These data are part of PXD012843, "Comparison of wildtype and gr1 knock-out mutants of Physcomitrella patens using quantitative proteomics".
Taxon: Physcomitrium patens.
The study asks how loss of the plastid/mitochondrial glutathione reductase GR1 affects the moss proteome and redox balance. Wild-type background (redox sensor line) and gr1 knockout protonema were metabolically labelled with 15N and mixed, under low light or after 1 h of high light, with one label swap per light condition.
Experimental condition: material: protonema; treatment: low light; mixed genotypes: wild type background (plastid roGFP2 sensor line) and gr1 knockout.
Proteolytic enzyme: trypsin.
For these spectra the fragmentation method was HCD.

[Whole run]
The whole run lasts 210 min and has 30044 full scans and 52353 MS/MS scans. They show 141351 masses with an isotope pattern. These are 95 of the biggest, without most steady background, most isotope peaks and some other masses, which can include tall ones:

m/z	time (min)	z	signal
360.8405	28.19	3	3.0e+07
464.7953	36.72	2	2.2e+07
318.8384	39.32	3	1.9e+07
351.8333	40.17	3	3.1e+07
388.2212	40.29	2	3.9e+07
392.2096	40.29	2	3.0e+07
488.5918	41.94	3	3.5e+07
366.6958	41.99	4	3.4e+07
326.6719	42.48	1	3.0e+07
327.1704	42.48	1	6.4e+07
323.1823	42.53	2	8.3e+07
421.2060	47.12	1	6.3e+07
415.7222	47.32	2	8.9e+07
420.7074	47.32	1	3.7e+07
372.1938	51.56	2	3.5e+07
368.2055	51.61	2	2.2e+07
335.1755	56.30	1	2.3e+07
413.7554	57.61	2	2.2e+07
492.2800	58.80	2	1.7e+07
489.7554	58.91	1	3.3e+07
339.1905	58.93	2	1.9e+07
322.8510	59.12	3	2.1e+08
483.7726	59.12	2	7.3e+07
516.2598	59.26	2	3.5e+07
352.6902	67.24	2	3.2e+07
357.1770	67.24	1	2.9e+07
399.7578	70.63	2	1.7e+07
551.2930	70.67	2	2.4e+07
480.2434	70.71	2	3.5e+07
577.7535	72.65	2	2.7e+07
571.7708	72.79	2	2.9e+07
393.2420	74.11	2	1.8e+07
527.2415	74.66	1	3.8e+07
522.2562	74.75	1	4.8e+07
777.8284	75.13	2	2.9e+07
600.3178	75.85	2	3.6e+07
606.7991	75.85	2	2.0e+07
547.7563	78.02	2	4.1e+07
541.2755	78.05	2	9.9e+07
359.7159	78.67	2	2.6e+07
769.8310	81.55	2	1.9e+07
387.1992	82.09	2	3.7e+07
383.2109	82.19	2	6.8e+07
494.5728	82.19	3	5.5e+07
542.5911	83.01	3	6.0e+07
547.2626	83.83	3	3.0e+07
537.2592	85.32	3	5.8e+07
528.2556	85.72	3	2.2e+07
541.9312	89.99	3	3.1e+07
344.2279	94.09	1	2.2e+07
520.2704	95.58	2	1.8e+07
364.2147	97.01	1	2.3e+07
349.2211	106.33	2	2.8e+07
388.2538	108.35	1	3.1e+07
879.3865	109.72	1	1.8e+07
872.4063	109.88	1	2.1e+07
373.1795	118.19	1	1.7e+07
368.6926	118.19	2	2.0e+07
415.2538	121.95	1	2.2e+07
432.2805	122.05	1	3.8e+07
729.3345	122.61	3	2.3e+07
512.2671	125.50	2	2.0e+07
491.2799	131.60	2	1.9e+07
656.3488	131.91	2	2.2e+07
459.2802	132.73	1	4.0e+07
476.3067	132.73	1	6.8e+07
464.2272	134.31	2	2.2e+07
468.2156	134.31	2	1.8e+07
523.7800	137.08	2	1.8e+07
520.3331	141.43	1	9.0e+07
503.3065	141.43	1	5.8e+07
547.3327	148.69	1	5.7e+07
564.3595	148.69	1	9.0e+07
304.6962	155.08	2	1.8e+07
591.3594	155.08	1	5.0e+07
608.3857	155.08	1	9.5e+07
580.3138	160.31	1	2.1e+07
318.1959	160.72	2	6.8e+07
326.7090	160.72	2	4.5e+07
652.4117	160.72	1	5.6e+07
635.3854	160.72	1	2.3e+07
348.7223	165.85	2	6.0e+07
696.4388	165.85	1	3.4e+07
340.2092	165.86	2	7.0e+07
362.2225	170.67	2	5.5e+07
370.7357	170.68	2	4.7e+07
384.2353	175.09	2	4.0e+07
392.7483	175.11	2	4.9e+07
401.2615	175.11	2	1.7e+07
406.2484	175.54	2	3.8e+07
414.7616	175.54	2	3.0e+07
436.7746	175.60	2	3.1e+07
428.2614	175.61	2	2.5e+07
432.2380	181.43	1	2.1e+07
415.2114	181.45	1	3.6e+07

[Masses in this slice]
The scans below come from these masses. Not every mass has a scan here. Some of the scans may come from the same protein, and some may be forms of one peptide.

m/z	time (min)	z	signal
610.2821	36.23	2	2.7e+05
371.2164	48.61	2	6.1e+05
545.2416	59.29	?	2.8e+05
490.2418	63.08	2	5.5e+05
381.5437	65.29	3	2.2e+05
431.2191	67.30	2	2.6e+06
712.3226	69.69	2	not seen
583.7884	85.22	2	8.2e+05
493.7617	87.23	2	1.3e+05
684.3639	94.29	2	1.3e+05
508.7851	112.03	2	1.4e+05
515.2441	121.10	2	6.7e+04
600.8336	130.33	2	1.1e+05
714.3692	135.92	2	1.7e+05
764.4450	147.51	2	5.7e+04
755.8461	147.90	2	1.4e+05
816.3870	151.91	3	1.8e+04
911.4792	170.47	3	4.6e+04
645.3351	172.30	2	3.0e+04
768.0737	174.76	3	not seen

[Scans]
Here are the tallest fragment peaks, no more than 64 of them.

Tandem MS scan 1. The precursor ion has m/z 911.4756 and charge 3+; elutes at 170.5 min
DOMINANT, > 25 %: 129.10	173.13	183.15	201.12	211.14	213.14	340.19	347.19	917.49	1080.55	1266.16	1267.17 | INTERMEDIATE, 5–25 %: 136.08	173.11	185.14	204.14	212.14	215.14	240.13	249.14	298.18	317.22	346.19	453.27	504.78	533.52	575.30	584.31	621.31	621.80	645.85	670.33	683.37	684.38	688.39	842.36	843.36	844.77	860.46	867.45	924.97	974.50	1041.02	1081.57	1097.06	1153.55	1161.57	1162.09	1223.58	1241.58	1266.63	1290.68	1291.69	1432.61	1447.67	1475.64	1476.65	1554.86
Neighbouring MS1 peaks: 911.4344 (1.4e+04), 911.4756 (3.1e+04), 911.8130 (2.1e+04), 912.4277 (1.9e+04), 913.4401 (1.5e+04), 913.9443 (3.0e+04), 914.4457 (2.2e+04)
Fragment ions: 204.14 = y2+, 317.22 = y3+, 575.30 = y5+, 688.39 = y6+, 860.46 = y8+, 917.49 = y9+, 1080.55 = y10+, 1290.68 = y12+, 645.85 = y12++, 867.45 = y16++, 924.97 = y17++, 974.50 = y18++, 1266.16 = y23++, 201.12 = b2+, 298.18 = b3+, 129.10 = y1-H2O+, 173.13 = a2+, 340.19 = int(PLE), 453.27 = int(PLEI), 584.31 = int(PLEIM), 683.37 = int(PLEIMV), 136.08 = imm. Y, 684.38 = int(PLEIMV) isotope, 1291.69 = y12+ isotope
Putative peptide: TVPLEIMVDGEKEPIYGATLEELGK as its M+1 isotope
Estimated confidence: very strong, 99%

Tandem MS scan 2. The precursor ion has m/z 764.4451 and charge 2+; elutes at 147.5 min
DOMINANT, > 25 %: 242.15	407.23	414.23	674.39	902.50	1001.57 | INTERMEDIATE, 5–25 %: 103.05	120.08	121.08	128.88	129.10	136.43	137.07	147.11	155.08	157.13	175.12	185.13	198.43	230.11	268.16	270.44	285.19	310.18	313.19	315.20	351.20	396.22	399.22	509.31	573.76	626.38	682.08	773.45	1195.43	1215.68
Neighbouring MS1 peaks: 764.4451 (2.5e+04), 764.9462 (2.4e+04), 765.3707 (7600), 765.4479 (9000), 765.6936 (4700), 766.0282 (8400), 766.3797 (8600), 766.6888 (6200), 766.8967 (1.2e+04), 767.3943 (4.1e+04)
Fragment ions: 147.11 = y1+, 310.18 = y2+, 407.23 = y3+, 674.39 = y6+, 773.45 = y7+, 902.50 = y8+, 1001.57 = y9+, 1215.68 = y11+, 185.13 = b2+, 242.15 = b3+, 313.19 = b4+, 414.23 = b5+, 626.38 = b7+, 129.10 = y1-H2O+, 396.22 = b5-H2O+, 509.31 = b6-H2O+, 157.13 = a2+, 285.19 = a4+, 230.11 = int(GAT), 268.16 = int(VPA)
Putative peptide: LAGATLVEVPAVPYK
Estimated confidence: very strong, 99%

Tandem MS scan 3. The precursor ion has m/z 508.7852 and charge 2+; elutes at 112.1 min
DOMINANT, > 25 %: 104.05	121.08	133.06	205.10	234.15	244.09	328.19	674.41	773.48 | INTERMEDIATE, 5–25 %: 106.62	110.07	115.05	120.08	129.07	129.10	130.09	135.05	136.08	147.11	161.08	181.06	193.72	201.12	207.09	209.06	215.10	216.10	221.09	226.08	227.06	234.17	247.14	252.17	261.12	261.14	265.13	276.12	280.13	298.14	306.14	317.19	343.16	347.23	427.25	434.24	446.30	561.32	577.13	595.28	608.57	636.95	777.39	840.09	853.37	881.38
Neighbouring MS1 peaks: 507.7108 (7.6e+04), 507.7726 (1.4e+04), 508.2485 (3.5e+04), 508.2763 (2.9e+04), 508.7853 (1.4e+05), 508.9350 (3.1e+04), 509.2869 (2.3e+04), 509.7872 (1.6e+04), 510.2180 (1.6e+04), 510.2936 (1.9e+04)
Fragment ions: 147.11 = y1+, 234.15 = y2+, 347.23 = y3+, 446.30 = y4+, 561.32 = y5+, 674.41 = y6+, 773.48 = y7+, 244.09 = b2+, 343.16 = b3+, 129.10 = y1-H2O+, 130.09 = y1-NH3+, 226.08 = b2-H2O+, 227.06 = b2-NH3+, 216.10 = a2+, 328.19 = int(VID), 427.25 = int(VIDV)
Putative peptide: DQVIDVISK
Estimated confidence: very strong, 99%

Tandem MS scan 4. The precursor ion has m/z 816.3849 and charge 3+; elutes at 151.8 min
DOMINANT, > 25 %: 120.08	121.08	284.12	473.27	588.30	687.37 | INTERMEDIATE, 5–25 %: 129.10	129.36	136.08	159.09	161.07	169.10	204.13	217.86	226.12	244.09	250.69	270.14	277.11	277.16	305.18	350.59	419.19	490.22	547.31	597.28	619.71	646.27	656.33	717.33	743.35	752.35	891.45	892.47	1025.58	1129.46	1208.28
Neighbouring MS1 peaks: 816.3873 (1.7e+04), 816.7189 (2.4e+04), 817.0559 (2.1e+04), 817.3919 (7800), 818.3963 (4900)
Fragment ions: 204.13 = y2+, 305.18 = y3+, 473.27 = y5+, 588.30 = y6+, 687.37 = y7+, 891.45 = y9+, 244.09 = b3+, 490.22 = b5+, 129.10 = y1-H2O+, 169.10 = int(PA), 226.12 = int(GPA), 270.14 = int(PAT), 284.12 = int(PEG), 419.19 = int(DGFV), 120.08 = imm. F
Putative peptide: ADGFVVQTGDPEGPADGFVDPATGK
Estimated confidence: strong, 90%

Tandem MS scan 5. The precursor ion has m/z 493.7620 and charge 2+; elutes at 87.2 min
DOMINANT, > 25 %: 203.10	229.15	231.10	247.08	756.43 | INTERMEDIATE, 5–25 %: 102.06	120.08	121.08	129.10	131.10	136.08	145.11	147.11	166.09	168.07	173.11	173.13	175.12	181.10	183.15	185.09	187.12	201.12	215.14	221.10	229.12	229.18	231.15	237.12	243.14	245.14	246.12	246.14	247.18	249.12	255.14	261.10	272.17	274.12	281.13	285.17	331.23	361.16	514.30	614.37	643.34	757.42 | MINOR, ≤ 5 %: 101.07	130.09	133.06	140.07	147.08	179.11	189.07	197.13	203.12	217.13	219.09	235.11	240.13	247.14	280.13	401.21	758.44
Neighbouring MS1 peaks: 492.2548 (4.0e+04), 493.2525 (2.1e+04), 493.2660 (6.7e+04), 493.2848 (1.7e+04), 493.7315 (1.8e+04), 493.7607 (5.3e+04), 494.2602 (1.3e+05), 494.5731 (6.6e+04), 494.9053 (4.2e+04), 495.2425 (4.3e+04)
Fragment ions: 175.12 = y1+, 272.17 = y2+, 401.21 = y3+, 514.30 = y4+, 643.34 = y5+, 756.43 = y6+, 231.10 = b2+, 255.14 = y2-NH3+, 203.10 = a2+, 102.06 = imm. E
Putative peptide: TELELEPR
Estimated confidence: very strong, 99%

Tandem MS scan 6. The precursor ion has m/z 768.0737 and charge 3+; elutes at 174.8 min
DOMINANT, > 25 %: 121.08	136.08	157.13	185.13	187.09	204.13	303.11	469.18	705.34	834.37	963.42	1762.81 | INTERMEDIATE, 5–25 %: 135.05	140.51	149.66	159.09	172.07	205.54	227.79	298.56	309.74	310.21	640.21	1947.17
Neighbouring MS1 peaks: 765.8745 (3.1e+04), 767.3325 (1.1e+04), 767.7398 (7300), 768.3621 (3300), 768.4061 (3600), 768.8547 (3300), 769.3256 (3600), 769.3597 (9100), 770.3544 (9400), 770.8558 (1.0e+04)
Fragment ions: 204.13 = y2+, 705.34 = y7+, 834.37 = y8+, 963.42 = y9+, 185.13 = b2+, 157.13 = a2+, 136.08 = imm. Y
Putative peptide: ALYPVLLGNGNLIEEGDLTDGK as its M+1 isotope
Estimated confidence: weak, 55%

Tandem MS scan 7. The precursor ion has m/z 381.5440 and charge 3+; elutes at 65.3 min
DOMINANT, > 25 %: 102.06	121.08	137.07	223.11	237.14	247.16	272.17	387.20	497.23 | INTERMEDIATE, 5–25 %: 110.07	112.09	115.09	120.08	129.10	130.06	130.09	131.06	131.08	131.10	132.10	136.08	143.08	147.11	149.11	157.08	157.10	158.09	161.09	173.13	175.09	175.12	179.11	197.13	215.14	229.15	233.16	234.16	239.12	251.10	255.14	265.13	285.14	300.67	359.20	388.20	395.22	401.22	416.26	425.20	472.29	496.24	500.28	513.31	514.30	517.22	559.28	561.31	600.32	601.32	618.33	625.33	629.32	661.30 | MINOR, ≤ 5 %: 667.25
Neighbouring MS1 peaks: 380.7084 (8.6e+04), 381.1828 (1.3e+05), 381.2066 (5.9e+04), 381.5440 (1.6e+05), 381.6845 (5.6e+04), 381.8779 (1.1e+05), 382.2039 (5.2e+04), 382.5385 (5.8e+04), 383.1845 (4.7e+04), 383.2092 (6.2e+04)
Relative to scan 5, this peptide measures about 156.10 Da heavier. The peaks in common include that scan's y1+, y2+, y3+ and y4+. Shifted by that mass: that scan's b2+ to 387.20 (b3+ here).
Fragment ions: 175.12 = y1+, 272.17 = y2+, 401.22 = y3+, 514.30 = y4+, 387.20 = b3+, 500.28 = b4+, 629.32 = b5+, 158.09 = y1-NH3+, 255.14 = y2-NH3+, 625.33 = y5-H2O+, 359.20 = a3+, 472.29 = a4+, 102.06 = imm. E, 112.09 = imm. R-NH3
Putative peptide: RTELELEPR
Estimated confidence: very strong, 99%

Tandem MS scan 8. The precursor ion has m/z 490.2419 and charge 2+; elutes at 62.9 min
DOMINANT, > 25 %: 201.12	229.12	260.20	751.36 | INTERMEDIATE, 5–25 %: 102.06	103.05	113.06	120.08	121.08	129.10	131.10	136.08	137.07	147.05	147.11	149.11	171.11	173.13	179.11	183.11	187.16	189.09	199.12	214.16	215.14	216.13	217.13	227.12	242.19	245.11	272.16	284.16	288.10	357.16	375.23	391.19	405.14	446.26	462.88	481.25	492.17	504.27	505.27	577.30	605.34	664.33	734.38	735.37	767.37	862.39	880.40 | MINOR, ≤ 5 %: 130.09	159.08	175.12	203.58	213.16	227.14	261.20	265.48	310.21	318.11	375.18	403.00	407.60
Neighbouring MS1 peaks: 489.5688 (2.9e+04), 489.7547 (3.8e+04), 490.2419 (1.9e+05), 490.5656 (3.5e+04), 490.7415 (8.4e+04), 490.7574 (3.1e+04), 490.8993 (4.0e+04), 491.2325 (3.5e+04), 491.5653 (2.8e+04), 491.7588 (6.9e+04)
Fragment ions: 147.11 = y1+, 260.20 = y2+, 375.23 = y3+, 446.26 = y4+, 577.30 = y5+, 664.33 = y6+, 751.36 = y7+, 880.40 = y8+, 229.12 = b2+, 129.10 = y1-H2O+, 130.09 = y1-NH3+, 242.19 = y2-H2O+, 862.39 = y8-H2O+, 201.12 = a2+, 318.11 = int(MAD), 102.06 = imm. E
Putative peptide: VESSMADLK
Estimated confidence: very strong, 99%

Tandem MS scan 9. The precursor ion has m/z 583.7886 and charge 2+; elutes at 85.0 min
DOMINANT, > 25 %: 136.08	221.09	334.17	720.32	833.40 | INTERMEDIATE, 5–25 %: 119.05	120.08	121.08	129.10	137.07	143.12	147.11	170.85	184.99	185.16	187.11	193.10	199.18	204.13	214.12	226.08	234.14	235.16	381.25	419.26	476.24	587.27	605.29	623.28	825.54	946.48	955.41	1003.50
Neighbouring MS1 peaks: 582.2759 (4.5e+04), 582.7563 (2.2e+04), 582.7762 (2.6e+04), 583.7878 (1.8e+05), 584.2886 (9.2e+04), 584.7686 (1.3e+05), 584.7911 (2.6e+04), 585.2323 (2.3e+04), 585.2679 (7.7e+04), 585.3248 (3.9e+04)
Fragment ions: 147.11 = y1+, 234.14 = y2+, 476.24 = y4+, 605.29 = y5+, 720.32 = y6+, 833.40 = y7+, 946.48 = y8+, 1003.50 = y9+, 221.09 = b2+, 334.17 = b3+, 129.10 = y1-H2O+, 587.27 = y5-H2O+, 193.10 = a2+, 136.08 = imm. Y
Putative peptide: YGLLDENQSK
Estimated confidence: very strong, 99%

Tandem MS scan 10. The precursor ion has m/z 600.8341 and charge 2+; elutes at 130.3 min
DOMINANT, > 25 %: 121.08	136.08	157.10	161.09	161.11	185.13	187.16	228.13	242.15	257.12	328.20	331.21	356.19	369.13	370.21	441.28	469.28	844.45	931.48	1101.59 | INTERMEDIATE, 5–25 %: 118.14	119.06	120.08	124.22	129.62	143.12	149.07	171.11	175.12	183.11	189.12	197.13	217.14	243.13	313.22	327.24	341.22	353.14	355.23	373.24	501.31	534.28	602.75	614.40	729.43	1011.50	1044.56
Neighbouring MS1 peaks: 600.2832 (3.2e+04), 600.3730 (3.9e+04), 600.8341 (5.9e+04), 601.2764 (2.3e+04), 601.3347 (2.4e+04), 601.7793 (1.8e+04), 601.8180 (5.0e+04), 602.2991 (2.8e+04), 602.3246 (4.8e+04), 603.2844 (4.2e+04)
Fragment ions: 175.12 = y1+, 331.21 = y3+, 501.31 = y5+, 614.40 = y6+, 729.43 = y7+, 844.45 = y8+, 931.48 = y9+, 1044.56 = y10+, 1101.59 = y11+, 157.10 = b2+, 228.13 = int(AVG), 341.22 = int(LAVG)
Putative peptide: VGLSDDLAVGVR
Estimated confidence: very strong, 99%

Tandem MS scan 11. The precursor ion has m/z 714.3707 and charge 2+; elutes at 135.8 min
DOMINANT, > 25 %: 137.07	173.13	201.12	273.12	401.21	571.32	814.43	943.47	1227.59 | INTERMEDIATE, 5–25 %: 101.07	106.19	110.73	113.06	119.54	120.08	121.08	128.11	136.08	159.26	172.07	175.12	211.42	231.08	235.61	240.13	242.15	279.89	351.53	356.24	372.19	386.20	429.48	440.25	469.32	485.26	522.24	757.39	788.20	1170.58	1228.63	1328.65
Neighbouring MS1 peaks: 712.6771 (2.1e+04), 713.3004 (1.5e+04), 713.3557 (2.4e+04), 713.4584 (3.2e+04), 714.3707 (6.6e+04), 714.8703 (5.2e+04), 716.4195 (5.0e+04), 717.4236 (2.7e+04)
Fragment ions: 175.12 = y1+, 401.21 = y3+, 571.32 = y5+, 757.39 = y6+, 814.43 = y7+, 943.47 = y8+, 1170.58 = y10+, 1227.59 = y11+, 1328.65 = y12+, 201.12 = b2+, 372.19 = b4+, 485.26 = b5+, 240.13 = b3-H2O+, 173.13 = a2+, 172.07 = int(GN), 273.12 = int(TGN), 386.20 = int(TGNL)
Putative peptide: VTGNLEGWGLPER
Estimated confidence: very strong, 99%

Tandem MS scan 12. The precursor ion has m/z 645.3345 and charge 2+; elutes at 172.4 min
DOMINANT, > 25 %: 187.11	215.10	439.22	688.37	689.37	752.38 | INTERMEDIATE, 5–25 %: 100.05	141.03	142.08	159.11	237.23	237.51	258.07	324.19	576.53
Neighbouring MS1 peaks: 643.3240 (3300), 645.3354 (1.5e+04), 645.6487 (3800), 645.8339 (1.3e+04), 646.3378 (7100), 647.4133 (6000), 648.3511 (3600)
Fragment ions: 752.38 = y6+, 324.19 = b3+, 439.22 = b4+, 688.37 = y6-CH4SO+
Putative peptide: [-17.0265]-QIVDVPSFM[+15.9949]VR
Estimated confidence: strong, 90%

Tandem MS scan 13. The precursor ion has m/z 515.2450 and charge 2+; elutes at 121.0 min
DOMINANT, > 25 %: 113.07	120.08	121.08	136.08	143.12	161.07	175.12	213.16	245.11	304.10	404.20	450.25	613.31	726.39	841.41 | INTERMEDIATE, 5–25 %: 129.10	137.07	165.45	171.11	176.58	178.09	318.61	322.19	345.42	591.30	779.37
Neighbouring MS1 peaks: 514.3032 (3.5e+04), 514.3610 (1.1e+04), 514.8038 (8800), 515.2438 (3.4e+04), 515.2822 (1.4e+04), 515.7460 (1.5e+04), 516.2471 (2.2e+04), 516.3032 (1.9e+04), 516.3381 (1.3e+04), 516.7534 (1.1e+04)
Fragment ions: 175.12 = y1+, 450.25 = y3+, 613.31 = y4+, 726.39 = y5+, 841.41 = y6+, 304.10 = b3+, 161.07 = a2+, 120.08 = imm. F, 136.08 = imm. Y
Putative peptide: GMDLYFQR
Estimated confidence: very strong, 99%

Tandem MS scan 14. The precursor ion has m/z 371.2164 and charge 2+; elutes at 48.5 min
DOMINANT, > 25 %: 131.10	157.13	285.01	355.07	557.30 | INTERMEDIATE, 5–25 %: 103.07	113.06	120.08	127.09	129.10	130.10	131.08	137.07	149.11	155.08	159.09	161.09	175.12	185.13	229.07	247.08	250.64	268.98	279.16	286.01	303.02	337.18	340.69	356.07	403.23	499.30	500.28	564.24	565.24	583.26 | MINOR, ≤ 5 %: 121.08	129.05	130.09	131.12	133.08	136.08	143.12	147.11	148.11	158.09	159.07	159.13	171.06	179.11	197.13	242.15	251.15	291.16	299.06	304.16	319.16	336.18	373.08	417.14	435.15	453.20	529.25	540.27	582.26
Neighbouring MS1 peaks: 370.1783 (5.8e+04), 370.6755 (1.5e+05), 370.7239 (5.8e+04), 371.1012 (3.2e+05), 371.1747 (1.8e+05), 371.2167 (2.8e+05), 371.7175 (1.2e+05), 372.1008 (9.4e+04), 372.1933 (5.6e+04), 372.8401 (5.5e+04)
Fragment ions: 175.12 = y1+, 304.16 = y2+, 403.23 = y3+, 500.28 = y4+, 250.64 = y4++, 557.30 = y5+, 279.16 = y5++, 185.13 = b2+, 242.15 = b3+, 158.09 = y1-NH3+, 540.27 = y5-NH3+, 157.13 = a2+
Putative peptide: ALGPVER
Estimated confidence: strong, 95%

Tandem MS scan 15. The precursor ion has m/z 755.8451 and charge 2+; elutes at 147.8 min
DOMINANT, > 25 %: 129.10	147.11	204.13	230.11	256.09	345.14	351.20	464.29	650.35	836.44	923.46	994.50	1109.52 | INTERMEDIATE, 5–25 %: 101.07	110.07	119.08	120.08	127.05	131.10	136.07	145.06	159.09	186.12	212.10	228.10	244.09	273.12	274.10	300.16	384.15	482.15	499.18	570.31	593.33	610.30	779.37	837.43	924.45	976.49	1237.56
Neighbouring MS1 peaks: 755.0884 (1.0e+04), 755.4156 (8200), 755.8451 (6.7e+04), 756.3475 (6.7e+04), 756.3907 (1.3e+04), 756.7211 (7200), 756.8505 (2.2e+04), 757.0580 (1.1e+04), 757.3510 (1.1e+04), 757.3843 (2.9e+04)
Fragment ions: 147.11 = y1+, 204.13 = y2+, 351.20 = y3+, 464.29 = y4+, 593.33 = y5+, 650.35 = y6+, 836.44 = y7+, 923.46 = y8+, 994.50 = y9+, 1109.52 = y10+, 1237.56 = y11+, 274.10 = b3+, 129.10 = y1-H2O+, 186.12 = y2-H2O+, 976.49 = y9-H2O+, 610.30 = y11-H2O++, 256.09 = b3-H2O+, 384.15 = b4-H2O+, 499.18 = b5-H2O+, 145.06 = a2+, 212.10 = int(TQ-H2O), 230.11 = int(TQ), 244.09 = int(QD), 300.16 = int(GEL), 345.14 = int(DTQ), 101.07 = imm. Q, 120.08 = imm. F, 159.09 = imm. W
Putative peptide: GDTQDASWGELFGK
Estimated confidence: very strong, 99%

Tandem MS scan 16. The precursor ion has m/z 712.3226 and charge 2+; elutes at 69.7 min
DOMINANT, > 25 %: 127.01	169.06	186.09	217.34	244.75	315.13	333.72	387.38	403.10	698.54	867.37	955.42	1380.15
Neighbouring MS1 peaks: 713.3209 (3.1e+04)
Fragment ions: 867.37 = y8+, 186.09 = b2+, 315.13 = b3+, 169.06 = b2-NH3+
Putative peptide: ANEELNAEYADGK
Estimated confidence: strong, 90%

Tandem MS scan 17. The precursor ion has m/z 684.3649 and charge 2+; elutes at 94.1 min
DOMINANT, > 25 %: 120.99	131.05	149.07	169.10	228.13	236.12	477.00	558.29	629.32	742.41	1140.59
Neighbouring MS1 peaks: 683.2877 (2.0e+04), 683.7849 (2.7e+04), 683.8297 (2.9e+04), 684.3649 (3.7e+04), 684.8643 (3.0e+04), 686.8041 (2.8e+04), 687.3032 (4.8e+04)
Fragment ions: 558.29 = y5+, 629.32 = y6+, 742.41 = y7+, 1140.59 = y11+, 228.13 = b2+, 169.10 = int(PA)
Putative peptide: INPATELAPAENK
Estimated confidence: strong, 90%

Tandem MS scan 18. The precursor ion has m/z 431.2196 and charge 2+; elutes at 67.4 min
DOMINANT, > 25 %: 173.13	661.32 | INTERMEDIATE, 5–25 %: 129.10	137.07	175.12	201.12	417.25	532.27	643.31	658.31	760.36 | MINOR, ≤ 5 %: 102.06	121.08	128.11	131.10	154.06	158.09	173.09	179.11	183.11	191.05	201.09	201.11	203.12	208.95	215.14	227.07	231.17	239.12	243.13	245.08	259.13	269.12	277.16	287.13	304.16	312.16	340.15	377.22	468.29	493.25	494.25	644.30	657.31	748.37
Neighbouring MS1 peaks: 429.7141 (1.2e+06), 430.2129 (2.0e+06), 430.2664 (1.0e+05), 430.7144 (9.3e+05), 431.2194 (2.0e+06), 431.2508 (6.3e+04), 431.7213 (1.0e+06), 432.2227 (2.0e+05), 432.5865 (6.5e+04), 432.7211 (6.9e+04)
Fragment ions: 175.12 = y1+, 304.16 = y2+, 417.25 = y3+, 532.27 = y4+, 661.32 = y5+, 201.12 = b2+, 158.09 = y1-NH3+, 287.13 = y2-NH3+, 643.31 = y5-H2O+, 183.11 = b2-H2O+, 312.16 = b3-H2O+, 173.13 = a2+, 215.14 = int(LE-CO), 227.07 = int(ED-H2O), 243.13 = int(LE), 245.08 = int(ED), 102.06 = imm. E
Putative peptide: SLEDIER
Estimated confidence: very strong, 98%

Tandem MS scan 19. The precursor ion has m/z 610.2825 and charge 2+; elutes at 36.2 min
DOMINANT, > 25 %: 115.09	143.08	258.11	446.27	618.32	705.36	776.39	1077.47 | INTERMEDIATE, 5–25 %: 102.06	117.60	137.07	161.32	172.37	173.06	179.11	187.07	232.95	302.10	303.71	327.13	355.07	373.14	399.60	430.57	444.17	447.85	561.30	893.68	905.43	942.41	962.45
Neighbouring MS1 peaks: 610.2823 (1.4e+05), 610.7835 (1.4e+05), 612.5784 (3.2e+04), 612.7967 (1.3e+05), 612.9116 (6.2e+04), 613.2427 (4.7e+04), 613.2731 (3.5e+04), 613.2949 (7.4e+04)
Fragment ions: 446.27 = y4+, 561.30 = y5+, 618.32 = y6+, 705.36 = y7+, 776.39 = y8+, 905.43 = y9+, 962.45 = y10+, 1077.47 = y11+, 143.08 = b2+, 258.11 = b3+, 444.17 = b5+, 115.09 = a2+, 173.06 = int(DG), 187.07 = int(AD), 302.10 = int(DGE), 373.14 = int(ADGE), 102.06 = imm. E
Putative peptide: AADGEASGDVATR
Estimated confidence: very strong, 99%

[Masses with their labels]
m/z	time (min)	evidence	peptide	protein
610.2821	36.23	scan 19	AADGEASGDVATR	Major facilitator superfamily (MFS) profile domain-containing protein (A9SWL4)
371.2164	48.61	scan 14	ALGPVER	peptidylprolyl isomerase (A0A7I4ELL7)
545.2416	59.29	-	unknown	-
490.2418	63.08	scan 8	VESSMADLK	Major facilitator superfamily (MFS) profile domain-containing protein (A9SWL4)
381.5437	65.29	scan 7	RTELELEPR	Dolichyl-diphosphooligosaccharide--protein glycosyltransferase subunit 1 (A0A2K1IVF1)
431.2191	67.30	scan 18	SLEDIER	Major facilitator superfamily (MFS) profile domain-containing protein (A9SWL4)
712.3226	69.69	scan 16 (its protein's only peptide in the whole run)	ANEELNAEYADGK	NAD(P)H-hydrate epimerase (A0A7I4D2Z9) (rests on one peptide)
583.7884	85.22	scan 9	YGLLDENQSK	Uncharacterized protein (A9RK26)
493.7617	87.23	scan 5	TELELEPR	Dolichyl-diphosphooligosaccharide--protein glycosyltransferase subunit 1 (A0A2K1IVF1)
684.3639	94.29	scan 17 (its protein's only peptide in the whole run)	INPATELAPAENK	DJ-1/PfpI domain-containing protein (A0A7I3ZVH9) (rests on one peptide)
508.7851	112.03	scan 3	DQVIDVISK	Dolichyl-diphosphooligosaccharide--protein glycosyltransferase subunit 1 (A0A2K1IVF1)
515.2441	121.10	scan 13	GMDLYFQR	Puromycin-sensitive aminopeptidase (A0A2K1IBD5)
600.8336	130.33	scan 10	VGLSDDLAVGVR	MHD domain-containing protein (A9SLC0)
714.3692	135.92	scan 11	VTGNLEGWGLPER	Cysteine synthase 1 (A9TXJ4)
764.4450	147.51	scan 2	LAGATLVEVPAVPYK	Cysteine synthase 1 (A9TXJ4)
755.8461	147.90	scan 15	GDTQDASWGELFGK	Major facilitator superfamily (MFS) profile domain-containing protein (A9SWL4)
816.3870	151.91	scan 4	ADGFVVQTGDPEGPADGFVDPATGK	peptidylprolyl isomerase (A0A7I4ELL7)
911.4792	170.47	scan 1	TVPLEIMVDGEKEPIYGATLEELGK as its M+1 isotope	peptidylprolyl isomerase (A0A7I4ELL7)
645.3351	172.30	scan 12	[-17.0265]-QIVDVPSFM[+15.9949]VR	Uncharacterized protein (A9RK26)
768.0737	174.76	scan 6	ALYPVLLGNGNLIEEGDLTDGK as its M+1 isotope (uncertain)	Puromycin-sensitive aminopeptidase (A0A2K1IBD5), if the peptide is right

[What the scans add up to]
- Scans 1, 4 and 14: 3 peptides of peptidylprolyl isomerase (LOC112286976, A0A7I4ELL7). These scans cover residues 158-164, 342-366 and 369-393 of its 484 residues.
- Scans 2 and 11: 2 peptides of Cysteine synthase 1 (LOC112292369, A9TXJ4). These scans cover residues 165-179 and 298-310 of its 414 residues.
- Scans 3, 5 and 7: 3 peptides of Dolichyl-diphosphooligosaccharide--protein glycosyltransferase subunit 1 (LOC112273312, A0A2K1IVF1). These scans cover residues 309-317 and 478-486 of its 626 residues.
- Scans 8, 15, 18 and 19: 4 peptides of Major facilitator superfamily (MFS) profile domain-containing protein (LOC112277325, A9SWL4). These scans cover residues 82-94, 312-320, 329-342 and 536-542 of its 548 residues.
- Scans 9 and 12: 2 peptides of Uncharacterized protein (LOC112281942, A9RK26). These scans cover residues 85-94 and 141-151 of its 198 residues.